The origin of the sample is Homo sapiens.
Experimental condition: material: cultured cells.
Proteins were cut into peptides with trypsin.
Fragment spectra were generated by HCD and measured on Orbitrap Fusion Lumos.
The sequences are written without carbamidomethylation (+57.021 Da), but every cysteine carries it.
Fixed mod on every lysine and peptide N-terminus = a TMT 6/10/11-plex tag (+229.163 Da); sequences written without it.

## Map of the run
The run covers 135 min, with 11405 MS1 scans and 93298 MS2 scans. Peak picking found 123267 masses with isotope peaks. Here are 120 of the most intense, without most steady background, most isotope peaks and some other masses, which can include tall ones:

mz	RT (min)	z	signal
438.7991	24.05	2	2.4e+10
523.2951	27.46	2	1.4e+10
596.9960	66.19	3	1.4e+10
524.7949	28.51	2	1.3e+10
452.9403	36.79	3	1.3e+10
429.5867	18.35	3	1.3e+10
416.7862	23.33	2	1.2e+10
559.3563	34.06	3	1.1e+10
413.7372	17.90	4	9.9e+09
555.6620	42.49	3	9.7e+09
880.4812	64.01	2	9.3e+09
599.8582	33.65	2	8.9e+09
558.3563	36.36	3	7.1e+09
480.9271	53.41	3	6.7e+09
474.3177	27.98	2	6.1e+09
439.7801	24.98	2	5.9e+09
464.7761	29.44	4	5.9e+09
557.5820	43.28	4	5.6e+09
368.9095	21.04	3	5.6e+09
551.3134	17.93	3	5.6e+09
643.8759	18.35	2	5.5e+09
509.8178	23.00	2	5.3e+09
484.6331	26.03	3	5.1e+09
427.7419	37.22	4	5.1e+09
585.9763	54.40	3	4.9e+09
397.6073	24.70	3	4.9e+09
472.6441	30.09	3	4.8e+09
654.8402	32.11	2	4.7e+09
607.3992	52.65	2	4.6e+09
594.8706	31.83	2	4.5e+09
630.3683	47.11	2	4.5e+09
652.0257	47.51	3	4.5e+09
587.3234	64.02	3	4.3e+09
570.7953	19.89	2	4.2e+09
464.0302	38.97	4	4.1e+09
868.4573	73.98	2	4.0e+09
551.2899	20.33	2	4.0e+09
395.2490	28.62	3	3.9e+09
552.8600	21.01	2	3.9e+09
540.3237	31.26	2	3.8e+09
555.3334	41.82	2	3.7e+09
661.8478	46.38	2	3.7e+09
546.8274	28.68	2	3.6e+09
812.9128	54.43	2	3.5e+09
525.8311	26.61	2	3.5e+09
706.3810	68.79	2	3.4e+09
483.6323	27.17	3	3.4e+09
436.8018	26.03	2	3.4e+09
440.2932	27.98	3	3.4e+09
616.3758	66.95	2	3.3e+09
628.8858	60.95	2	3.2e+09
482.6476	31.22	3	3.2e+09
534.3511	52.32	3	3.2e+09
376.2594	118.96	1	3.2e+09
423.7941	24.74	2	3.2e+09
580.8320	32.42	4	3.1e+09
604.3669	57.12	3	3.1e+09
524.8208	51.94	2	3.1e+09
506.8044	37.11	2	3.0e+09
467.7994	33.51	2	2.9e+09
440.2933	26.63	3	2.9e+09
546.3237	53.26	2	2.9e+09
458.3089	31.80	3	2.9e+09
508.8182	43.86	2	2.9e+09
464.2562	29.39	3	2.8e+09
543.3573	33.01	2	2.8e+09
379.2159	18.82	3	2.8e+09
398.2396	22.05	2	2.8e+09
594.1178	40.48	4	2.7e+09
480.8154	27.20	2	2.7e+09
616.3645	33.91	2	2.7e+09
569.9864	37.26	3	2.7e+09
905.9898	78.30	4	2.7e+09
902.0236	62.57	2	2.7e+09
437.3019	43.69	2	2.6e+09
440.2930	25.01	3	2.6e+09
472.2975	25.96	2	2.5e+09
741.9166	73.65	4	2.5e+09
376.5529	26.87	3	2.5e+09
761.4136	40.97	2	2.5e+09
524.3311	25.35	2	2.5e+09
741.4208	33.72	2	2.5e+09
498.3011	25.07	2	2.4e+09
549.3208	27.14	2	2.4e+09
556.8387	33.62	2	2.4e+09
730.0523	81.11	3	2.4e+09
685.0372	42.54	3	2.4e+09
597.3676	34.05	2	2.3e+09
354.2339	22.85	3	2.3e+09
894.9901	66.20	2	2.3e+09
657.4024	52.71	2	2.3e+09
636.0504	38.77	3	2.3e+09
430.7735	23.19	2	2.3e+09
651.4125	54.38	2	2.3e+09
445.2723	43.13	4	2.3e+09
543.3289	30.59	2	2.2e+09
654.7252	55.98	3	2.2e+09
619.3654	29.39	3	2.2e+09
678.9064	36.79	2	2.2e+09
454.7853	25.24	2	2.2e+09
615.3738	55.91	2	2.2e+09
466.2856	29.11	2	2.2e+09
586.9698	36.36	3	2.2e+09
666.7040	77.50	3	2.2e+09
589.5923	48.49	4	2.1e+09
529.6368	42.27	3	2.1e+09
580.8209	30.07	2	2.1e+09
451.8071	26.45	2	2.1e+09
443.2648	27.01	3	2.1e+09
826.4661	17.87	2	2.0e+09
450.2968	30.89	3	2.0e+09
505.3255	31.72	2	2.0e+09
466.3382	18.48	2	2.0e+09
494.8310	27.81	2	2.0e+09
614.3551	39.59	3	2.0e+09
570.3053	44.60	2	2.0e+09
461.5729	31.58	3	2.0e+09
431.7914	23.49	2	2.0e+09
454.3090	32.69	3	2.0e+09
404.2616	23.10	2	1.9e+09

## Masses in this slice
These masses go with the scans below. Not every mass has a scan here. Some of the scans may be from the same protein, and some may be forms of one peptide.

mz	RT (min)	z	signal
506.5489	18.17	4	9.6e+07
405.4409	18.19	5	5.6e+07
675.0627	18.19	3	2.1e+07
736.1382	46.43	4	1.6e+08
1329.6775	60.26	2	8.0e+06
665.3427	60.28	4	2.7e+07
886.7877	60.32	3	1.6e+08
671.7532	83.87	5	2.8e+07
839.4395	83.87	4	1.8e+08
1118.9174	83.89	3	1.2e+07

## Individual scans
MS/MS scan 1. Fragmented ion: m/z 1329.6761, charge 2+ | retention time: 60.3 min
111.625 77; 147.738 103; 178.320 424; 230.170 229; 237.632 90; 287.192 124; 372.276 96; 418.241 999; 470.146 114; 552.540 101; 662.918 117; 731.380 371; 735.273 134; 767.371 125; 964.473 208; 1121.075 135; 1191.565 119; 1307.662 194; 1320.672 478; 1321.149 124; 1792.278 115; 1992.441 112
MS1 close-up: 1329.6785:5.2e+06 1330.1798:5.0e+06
Likeliest peptide: GLSEDTTEETLKESFDGSVR [90%]
Fragment assignments:
- 418.241: y4
- 1320.672: precursor-H2O++
- 731.380: b5
- 230.170: tag ion
- 1121.075: b16++
- 767.371: y7
- 287.192: b1
- 1191.565: b9
- 372.276: a2

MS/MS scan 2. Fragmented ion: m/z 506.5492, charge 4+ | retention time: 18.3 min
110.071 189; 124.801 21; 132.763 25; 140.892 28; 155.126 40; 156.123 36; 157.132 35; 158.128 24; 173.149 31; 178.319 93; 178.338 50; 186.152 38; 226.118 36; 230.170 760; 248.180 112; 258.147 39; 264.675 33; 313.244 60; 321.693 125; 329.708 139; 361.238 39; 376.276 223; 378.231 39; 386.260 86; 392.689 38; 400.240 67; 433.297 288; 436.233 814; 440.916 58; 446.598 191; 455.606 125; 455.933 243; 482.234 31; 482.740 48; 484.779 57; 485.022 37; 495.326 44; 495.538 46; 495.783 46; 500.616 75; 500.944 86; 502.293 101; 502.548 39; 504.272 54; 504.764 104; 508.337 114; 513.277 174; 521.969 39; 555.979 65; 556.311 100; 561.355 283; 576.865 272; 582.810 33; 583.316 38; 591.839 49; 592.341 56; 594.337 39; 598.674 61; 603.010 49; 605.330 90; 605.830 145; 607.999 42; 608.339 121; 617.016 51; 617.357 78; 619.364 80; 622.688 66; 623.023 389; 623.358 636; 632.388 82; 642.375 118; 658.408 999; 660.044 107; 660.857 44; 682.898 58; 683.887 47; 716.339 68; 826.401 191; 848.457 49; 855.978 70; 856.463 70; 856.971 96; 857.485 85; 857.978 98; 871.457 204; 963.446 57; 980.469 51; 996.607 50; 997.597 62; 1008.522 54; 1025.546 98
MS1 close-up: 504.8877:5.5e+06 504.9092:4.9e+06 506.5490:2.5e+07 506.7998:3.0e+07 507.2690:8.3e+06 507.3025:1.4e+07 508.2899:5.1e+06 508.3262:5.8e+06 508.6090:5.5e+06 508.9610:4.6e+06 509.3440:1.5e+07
Likeliest peptide: GGR[+28.0313]GGGGDHKPQGK [85%]
Fragment assignments:
- 658.408: y4
- 436.233: b8++
- 230.170: tag ion
- 433.297: y2
- 561.355: y3
- 576.865: y6++
- 455.933: b10+++
- 376.276: y1
- 871.457: b8
- 110.071: immonium H
- 329.708: y4++
- 321.693: b5++
- 508.337: y5++
- 504.764: b9++
- 502.293: precursor-NH3++++
- 1008.522: b9
- 502.548: precursor-NH3++++ isotope
- 264.675: b3++

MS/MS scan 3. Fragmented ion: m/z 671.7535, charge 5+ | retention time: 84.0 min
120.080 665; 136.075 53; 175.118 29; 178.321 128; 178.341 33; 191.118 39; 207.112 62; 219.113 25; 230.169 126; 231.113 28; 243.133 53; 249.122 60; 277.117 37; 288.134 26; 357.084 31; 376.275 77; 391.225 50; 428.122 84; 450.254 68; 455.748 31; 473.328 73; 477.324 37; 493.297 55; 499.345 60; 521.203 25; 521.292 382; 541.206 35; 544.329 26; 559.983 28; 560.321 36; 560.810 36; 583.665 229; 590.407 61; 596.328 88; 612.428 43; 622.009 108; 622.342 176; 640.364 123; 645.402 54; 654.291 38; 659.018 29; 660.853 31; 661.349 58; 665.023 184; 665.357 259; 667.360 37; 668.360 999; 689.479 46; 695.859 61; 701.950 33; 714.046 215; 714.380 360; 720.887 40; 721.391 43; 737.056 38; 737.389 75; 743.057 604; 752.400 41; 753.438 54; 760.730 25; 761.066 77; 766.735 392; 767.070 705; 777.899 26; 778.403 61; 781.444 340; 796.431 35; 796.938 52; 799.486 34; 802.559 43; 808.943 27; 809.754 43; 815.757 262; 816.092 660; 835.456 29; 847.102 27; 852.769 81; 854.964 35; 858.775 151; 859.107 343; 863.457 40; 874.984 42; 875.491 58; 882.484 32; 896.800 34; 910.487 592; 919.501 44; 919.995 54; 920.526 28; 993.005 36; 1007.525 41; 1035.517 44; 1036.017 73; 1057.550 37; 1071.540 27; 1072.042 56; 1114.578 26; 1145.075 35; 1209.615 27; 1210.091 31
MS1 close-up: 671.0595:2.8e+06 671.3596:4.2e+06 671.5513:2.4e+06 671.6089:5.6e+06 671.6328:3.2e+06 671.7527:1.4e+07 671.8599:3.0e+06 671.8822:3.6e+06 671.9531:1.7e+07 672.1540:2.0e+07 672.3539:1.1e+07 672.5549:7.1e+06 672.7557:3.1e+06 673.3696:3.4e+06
Likeliest peptide: GYAFIEFASFEDAKEALNSCNKR [99%]
Fragment assignments:
- 668.360: b4
- 767.070: y16+++ isotope
- 120.080: immonium F
- 816.092: y17+++ isotope
- 743.057: y15+++
- 910.487: b6
- 766.735: y16+++
- 521.292: b3
- 714.380: y14+++ isotope
- 859.107: y18+++ isotope
- 781.444: b5
- 815.757: y17+++
- 665.357: y13+++ isotope
- 583.665: y11+++
- 714.046: y14+++
- 665.023: y13+++
- 622.342: y12+++ isotope
- 858.775: y18+++
- 230.169: tag ion
- 640.364: a4
- 622.009: y12+++
- 596.328: y8++
- 450.254: b2
- 249.122: internal EF-CO
- 493.297: a3
- 136.075: immonium Y
- 243.133: internal IE
- 1007.525: y6
- 191.118: internal AF-CO
- 1057.550: b7
- 277.117: internal EF
- 560.810: y7++
- 560.321: y10+++ isotope
- 660.853: y9++
- 175.118: y1
- 559.983: y10+++
- 544.329: internal DAK
- 219.113: internal AF

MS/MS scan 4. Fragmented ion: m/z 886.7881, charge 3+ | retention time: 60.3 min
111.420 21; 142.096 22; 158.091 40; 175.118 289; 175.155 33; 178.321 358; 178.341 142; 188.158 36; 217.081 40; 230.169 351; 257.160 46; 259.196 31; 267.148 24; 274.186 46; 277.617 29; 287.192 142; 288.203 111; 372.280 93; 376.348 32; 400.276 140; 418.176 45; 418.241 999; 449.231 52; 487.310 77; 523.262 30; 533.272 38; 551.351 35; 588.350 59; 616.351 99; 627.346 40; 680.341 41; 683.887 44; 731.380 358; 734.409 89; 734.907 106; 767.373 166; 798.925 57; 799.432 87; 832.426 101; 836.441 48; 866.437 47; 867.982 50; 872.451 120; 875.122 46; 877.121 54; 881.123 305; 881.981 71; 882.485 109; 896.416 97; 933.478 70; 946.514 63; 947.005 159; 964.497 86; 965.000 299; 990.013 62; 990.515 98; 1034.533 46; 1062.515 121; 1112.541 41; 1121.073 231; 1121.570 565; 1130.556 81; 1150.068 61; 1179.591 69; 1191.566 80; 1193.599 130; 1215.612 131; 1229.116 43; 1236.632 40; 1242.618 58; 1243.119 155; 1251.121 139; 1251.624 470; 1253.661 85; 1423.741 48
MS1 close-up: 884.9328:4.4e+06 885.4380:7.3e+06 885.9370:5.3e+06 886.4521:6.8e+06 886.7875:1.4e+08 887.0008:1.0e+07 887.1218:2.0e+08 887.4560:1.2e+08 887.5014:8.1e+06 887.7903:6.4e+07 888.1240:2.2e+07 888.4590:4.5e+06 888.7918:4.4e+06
The same neutral mass as scan 1, in a different charge state and at about the same time. Recurring here: scan 1's b1, b5, b9, b16++, y4 and y7.
Likeliest peptide: GLSEDTTEETLKESFDGSVR [99%]
Fragment assignments:
- 418.241: y4
- 1121.570: b16++ isotope
- 731.380: b5
- 230.169: tag ion
- 881.123: precursor-NH3+++
- 175.118: y1
- 1121.073: b16++
- 767.373: y7
- 1243.119: b19++ isotope
- 287.192: b1
- 400.276: b2
- 1062.515: b8
- 882.485: b12++ isotope
- 734.907: y11++ isotope
- 832.426: b6
- 616.351: b4
- 990.515: b14++ isotope
- 896.416: y8
- 372.280: a2
- 734.409: y11++
- 799.432: y12++ isotope
- 964.497: y15++
- 1253.661: y9
- 1191.566: b9
- 487.310: b3
- 881.981: b12++
- 933.478: b7
- 946.514: b13++
- 990.013: b14++
- 1242.618: b19++
- 798.925: y12++
- 274.186: y2
- 257.160: y2-NH3
- 683.887: y10++
- 1112.541: b16-NH3++
- 680.341: y6
- 158.091: y1-NH3
- 627.346: y9++
- 217.081: internal SE
- 1236.632: y9-NH3
- 533.272: y5
- 259.196: a1

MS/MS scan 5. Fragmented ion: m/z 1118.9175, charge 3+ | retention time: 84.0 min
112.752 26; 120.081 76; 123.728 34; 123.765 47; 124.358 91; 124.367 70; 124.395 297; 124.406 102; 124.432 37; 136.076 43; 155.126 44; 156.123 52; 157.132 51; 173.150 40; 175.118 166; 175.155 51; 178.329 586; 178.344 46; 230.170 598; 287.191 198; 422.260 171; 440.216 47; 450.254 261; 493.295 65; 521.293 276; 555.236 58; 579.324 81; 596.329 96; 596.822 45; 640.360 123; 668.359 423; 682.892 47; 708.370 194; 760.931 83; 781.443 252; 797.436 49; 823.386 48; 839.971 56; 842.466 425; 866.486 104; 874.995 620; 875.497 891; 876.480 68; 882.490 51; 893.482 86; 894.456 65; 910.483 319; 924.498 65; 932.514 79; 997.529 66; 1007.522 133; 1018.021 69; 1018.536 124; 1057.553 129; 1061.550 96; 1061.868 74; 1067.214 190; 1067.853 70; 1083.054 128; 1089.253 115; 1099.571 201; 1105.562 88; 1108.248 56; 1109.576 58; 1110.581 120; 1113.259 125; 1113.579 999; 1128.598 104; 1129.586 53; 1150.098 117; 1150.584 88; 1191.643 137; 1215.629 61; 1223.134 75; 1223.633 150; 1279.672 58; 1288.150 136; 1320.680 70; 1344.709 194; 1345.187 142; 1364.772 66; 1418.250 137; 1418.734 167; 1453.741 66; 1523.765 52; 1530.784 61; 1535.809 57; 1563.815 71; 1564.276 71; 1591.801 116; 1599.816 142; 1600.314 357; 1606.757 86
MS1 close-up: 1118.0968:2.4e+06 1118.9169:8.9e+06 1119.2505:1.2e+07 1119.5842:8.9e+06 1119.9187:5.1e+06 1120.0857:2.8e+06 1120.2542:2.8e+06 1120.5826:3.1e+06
The same neutral mass as scan 3, in a different charge state and at about the same time. Shared peaks include scan 3's b3, b4, b5, b6, b7, y1, y6 and y8++.
Likeliest peptide: GYAFIEFASFEDAKEALNSCNKR [99%]
Fragment assignments:
- 875.497: y11++ isotope
- 874.995: y11++
- 230.170: tag ion
- 668.359: b4
- 910.483: b6
- 521.293: b3
- 450.254: b2
- 781.443: b5
- 287.191: b1
- 422.260: a2
- 175.118: y1
- 1223.633: y17++ isotope
- 1191.643: y8
- 1007.522: y6
- 1057.553: b7
- 640.360: a4
- 1110.581: b8-H2O
- 1128.598: b8
- 866.486: y11-NH3++
- 1061.550: y14-H2O++
- 596.329: y8++
- 1105.562: y15-NH3++
- 1606.757: b12
- 893.482: y5
- 932.514: y12++
- 120.081: immonium F
- 1223.134: y17++
- 1320.680: y9
- 1018.021: b14++
- 493.295: a3
- 1215.629: b9
- 882.490: a6
- 136.076: immonium Y

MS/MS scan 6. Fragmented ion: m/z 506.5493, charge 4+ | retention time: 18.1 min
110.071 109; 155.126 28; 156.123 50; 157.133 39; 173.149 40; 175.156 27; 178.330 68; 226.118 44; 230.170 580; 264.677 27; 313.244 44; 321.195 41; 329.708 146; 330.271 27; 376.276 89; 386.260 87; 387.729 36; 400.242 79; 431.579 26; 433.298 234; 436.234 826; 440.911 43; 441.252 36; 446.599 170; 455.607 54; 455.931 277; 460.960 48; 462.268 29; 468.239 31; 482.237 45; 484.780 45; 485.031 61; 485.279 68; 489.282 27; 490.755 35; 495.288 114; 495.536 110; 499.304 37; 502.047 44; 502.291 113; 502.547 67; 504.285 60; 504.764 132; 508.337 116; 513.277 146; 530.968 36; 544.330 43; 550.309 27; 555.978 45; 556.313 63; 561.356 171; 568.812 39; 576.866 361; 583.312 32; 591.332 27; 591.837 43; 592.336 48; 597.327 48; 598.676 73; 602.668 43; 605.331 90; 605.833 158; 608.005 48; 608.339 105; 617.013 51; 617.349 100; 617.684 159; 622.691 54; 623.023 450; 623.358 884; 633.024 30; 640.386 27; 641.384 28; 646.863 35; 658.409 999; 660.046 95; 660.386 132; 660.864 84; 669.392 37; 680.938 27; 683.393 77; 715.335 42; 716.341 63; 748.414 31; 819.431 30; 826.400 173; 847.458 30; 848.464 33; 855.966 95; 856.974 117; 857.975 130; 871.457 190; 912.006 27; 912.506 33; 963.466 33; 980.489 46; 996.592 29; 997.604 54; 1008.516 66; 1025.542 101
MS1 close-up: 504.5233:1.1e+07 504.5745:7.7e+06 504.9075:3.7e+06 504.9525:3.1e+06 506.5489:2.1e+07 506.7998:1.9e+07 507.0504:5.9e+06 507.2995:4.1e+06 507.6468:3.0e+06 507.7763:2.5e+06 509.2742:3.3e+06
Same precursor as scan 2 and at about the same time. Recurring here: that scan's b10+++, y1, y2, y3, y4, y4++, y5++ and y6++.
Likeliest peptide: GGR[+28.0313]GGGGDHKPQGK [85%]
Fragment assignments:
- 658.409: y4
- 436.234: b8++
- 230.170: tag ion
- 576.866: y6++
- 455.931: b10+++
- 433.298: y2
- 871.457: b8
- 561.356: y3
- 329.708: y4++
- 504.764: b9++
- 508.337: y5++
- 502.291: precursor-NH3++++
- 110.071: immonium H
- 376.276: y1
- 683.393: b10++
- 1008.516: b9
- 502.047: precursor-H2O++++
- 544.330: y3-NH3
- 321.195: y4-NH3++
- 530.968: b12+++
- 641.384: y4-NH3
- 264.677: b3++

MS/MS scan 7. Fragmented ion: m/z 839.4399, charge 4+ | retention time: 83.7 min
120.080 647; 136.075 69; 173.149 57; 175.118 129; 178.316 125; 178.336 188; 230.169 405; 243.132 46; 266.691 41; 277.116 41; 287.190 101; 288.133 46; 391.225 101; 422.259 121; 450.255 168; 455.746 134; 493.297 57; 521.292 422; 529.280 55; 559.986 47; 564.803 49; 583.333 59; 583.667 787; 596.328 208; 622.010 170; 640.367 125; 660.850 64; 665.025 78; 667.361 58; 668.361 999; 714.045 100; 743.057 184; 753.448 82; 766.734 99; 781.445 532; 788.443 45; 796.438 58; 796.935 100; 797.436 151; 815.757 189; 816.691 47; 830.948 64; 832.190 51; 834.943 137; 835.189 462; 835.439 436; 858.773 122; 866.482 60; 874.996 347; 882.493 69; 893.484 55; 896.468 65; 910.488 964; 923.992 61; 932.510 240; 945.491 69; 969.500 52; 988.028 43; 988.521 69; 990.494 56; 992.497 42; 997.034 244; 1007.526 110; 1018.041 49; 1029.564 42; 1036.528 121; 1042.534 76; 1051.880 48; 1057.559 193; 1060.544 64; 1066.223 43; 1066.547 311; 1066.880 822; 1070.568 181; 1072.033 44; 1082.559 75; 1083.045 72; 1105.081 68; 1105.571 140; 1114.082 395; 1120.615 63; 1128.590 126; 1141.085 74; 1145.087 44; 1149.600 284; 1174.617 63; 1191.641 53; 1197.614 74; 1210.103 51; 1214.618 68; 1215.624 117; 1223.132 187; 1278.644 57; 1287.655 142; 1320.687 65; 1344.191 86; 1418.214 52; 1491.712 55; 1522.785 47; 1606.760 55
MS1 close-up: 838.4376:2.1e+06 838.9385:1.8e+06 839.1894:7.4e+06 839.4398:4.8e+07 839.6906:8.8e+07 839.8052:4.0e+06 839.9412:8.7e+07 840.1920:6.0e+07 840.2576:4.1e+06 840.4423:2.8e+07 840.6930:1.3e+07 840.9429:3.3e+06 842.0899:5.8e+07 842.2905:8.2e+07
Same neutral mass as scan 5, in a different charge state and at about the same time. Shared peaks include that scan's y5, y6, y8, y8++, y9, y11++, y12++ and y17++.
Likeliest peptide: GYAFIEFASFEDAKEALNSCNKR [99%]
Fragment assignments:
- 668.361: b4
- 910.488: b6
- 583.667: y11+++
- 120.080: immonium F
- 781.445: b5
- 835.189: precursor-NH3++++
- 835.439: precursor-NH3++++ isotope
- 521.292: b3
- 230.169: tag ion
- 1114.082: y15++
- 874.996: y11++
- 1149.600: y16++
- 997.034: y13++
- 932.510: y12++
- 596.328: y8++
- 1057.559: b7
- 815.757: y17+++
- 1223.132: y17++
- 743.057: y15+++
- 1070.568: y14++
- 622.010: y12+++
- 450.255: b2
- 1287.655: y18++
- 1105.571: y15-NH3++
- 834.943: precursor-H2O++++
- 175.118: y1
- 1128.590: b8
- 640.367: a4
- 858.773: y18+++
- 422.259: a2
- 1215.624: b9
- 1007.526: y6
- 287.190: b1
- 714.045: y14+++
- 766.734: y16+++
- 1344.191: y19++
- 753.448: a5
- 665.025: y13+++
- 1082.559: b15++
- 1141.085: y16-NH3++
- 1197.614: b9-H2O
- 136.075: immonium Y
- 882.493: a6
- 945.491: y20+++
- 988.521: y13-NH3++
- 1105.081: y15-H2O++
- 1214.618: y17-NH3++
- 896.468: y19+++
- 1320.687: y9
- 660.850: y9++
- 1174.617: b17++
- 1120.615: y7
- 923.992: y12-NH3++
- 866.482: y11-NH3++
- 1278.644: y18-H2O++
- 493.297: a3
- 990.494: y6-NH3
- 893.484: y5
- 1606.760: b12
- 1191.641: y8
- 1018.041: b14++
- 559.986: y10+++
- 243.132: internal IE
- 788.443: y4-H2O
- 988.028: y13-H2O++
- 1029.564: a7
- 266.691: y2++
- 277.116: internal EF

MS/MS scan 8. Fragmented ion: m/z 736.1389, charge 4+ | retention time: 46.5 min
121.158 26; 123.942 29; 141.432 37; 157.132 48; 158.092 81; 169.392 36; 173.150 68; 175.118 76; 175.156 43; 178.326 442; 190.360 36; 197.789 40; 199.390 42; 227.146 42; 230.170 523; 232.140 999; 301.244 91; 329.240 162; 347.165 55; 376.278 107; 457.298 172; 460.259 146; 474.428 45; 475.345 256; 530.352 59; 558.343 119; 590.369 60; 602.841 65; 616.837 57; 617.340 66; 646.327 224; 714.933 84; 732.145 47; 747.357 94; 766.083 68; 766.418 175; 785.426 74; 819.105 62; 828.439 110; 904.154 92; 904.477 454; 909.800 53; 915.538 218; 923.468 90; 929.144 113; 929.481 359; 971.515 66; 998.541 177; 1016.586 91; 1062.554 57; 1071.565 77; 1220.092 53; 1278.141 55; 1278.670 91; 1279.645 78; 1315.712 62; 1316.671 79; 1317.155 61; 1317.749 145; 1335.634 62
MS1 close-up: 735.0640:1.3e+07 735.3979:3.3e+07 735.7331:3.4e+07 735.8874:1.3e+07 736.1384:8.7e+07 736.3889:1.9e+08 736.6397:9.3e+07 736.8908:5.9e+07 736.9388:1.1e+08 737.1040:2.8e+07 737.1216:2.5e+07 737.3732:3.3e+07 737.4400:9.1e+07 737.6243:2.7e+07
Likeliest peptide: TEADAEKTFEEKQGTEIDGR [90%]
Fragment assignments:
- 232.140: y2
- 230.170: tag ion
- 646.327: b4
- 766.418: y16+++ isotope
- 460.259: b2
- 558.343: internal AEK
- 747.357: y7
- 904.154: b18+++
- 158.092: y1-NH3
- 175.118: y1
- 766.083: y16+++
- 617.340: y9++ isotope
- 616.837: y9++
- 347.165: y3

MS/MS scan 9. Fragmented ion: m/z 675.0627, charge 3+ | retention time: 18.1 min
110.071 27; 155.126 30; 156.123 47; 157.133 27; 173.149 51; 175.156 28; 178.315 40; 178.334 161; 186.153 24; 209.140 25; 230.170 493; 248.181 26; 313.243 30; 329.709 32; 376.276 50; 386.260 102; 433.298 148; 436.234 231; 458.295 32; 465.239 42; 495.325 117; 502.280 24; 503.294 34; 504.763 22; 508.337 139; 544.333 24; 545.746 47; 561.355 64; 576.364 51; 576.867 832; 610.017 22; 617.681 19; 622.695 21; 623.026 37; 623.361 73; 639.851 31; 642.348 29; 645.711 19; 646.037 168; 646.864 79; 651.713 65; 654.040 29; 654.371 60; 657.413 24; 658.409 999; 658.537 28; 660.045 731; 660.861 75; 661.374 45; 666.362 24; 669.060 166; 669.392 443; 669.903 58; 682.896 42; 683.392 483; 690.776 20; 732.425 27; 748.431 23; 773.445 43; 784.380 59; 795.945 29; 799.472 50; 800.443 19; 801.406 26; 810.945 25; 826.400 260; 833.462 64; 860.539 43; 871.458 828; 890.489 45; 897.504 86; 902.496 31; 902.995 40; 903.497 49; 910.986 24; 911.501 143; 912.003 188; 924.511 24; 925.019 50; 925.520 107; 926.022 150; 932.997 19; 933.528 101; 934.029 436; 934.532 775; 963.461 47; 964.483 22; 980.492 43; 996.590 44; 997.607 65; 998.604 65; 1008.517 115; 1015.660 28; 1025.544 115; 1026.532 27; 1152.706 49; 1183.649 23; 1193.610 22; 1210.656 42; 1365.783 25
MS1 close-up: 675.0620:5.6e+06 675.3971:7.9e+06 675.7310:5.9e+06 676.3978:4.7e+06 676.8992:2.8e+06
The same neutral mass as scan 2, at another charge and at about the same time. Recurring here: that scan's b9++, y1, y2, y3, y4, y4++, y5++ and y6++.
Likeliest peptide: GGR[+28.0313]GGGGDHKPQGK [80%]
Fragment assignments:
- 658.409: y4
- 576.867: y6++
- 871.458: b8
- 230.170: tag ion
- 683.392: b10++
- 669.392: precursor-NH3+++
- 436.234: b8++
- 669.060: precursor-H2O+++
- 433.298: y2
- 508.337: y5++
- 495.325: internal HK
- 1008.517: b9
- 561.355: y3
- 654.371: y8-NH3++
- 376.276: y1
- 329.709: y4++
- 795.945: b12++
- 1015.660: y5
- 110.071: immonium H
- 1365.783: b10
- 544.333: y3-NH3
- 748.431: y11++
- 504.763: b9++

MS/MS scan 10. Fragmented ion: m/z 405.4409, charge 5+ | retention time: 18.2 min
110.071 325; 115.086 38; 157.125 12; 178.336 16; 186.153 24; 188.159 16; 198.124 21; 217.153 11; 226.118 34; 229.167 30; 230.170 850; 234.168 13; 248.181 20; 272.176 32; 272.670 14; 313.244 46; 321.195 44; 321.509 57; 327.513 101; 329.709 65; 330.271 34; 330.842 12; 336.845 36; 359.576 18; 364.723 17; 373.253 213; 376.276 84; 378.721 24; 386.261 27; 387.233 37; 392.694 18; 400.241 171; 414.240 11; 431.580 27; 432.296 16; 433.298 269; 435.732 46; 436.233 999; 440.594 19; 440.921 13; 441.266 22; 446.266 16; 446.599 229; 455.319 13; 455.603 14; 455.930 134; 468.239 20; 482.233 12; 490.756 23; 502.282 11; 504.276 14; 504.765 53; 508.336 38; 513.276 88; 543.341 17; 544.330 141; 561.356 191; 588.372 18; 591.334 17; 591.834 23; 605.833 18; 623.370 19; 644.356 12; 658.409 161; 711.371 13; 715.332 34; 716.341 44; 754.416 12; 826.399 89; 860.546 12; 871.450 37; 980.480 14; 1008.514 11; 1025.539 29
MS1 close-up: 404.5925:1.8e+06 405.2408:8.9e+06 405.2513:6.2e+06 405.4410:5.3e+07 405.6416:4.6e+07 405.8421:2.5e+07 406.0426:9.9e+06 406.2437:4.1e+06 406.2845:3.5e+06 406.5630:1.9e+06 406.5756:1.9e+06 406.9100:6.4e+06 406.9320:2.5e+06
The same neutral mass as scan 6, at another charge and at about the same time. Recurring here: that scan's b9++, b10+++, y1, y2, y3, y4, y4++ and y5++.
Likeliest peptide: GGR[+28.0313]GGGGDHKPQGK [80%]
Fragment assignments:
- 436.233: b8++
- 230.170: tag ion
- 110.071: immonium H
- 433.298: y2
- 561.356: y3
- 658.409: y4
- 544.330: y3-NH3
- 455.930: b10+++
- 376.276: y1
- 329.709: y4++
- 504.765: b9++
- 321.195: y4-NH3++
- 508.336: y5++
- 336.845: b9+++
- 226.118: internal PQ
- 378.721: b7++
- 198.124: internal PQ-CO
- 272.670: y3-NH3++
- 455.319: internal KP
- 217.153: y2++
- 1008.514: b9

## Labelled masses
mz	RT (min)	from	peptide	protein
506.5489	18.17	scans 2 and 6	GGR[+28.0313]GGGGDHKPQGK	NCL
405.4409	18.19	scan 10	GGR[+28.0313]GGGGDHKPQGK (uncertain)	NCL, if the peptide is right
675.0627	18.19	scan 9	GGR[+28.0313]GGGGDHKPQGK (uncertain)	NCL, if the peptide is right
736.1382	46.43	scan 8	TEADAEKTFEEKQGTEIDGR	NCL
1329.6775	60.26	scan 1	GLSEDTTEETLKESFDGSVR	NCL
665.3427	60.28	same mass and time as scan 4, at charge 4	GLSEDTTEETLKESFDGSVR	NCL
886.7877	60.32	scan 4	GLSEDTTEETLKESFDGSVR	NCL
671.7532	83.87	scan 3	GYAFIEFASFEDAKEALNSCNKR	NCL
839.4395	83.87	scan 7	GYAFIEFASFEDAKEALNSCNKR	NCL
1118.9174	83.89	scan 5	GYAFIEFASFEDAKEALNSCNKR	NCL

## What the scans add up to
- Scans 1, 2, 3, 4, 5, 6, 7 and 8: 4 peptides of Nucleolin (NCL, P19338). These scans cover residues 438-457, 524-546, 578-597 and 692-705 of its 710 residues. Scans 9 and 10 may belong here too.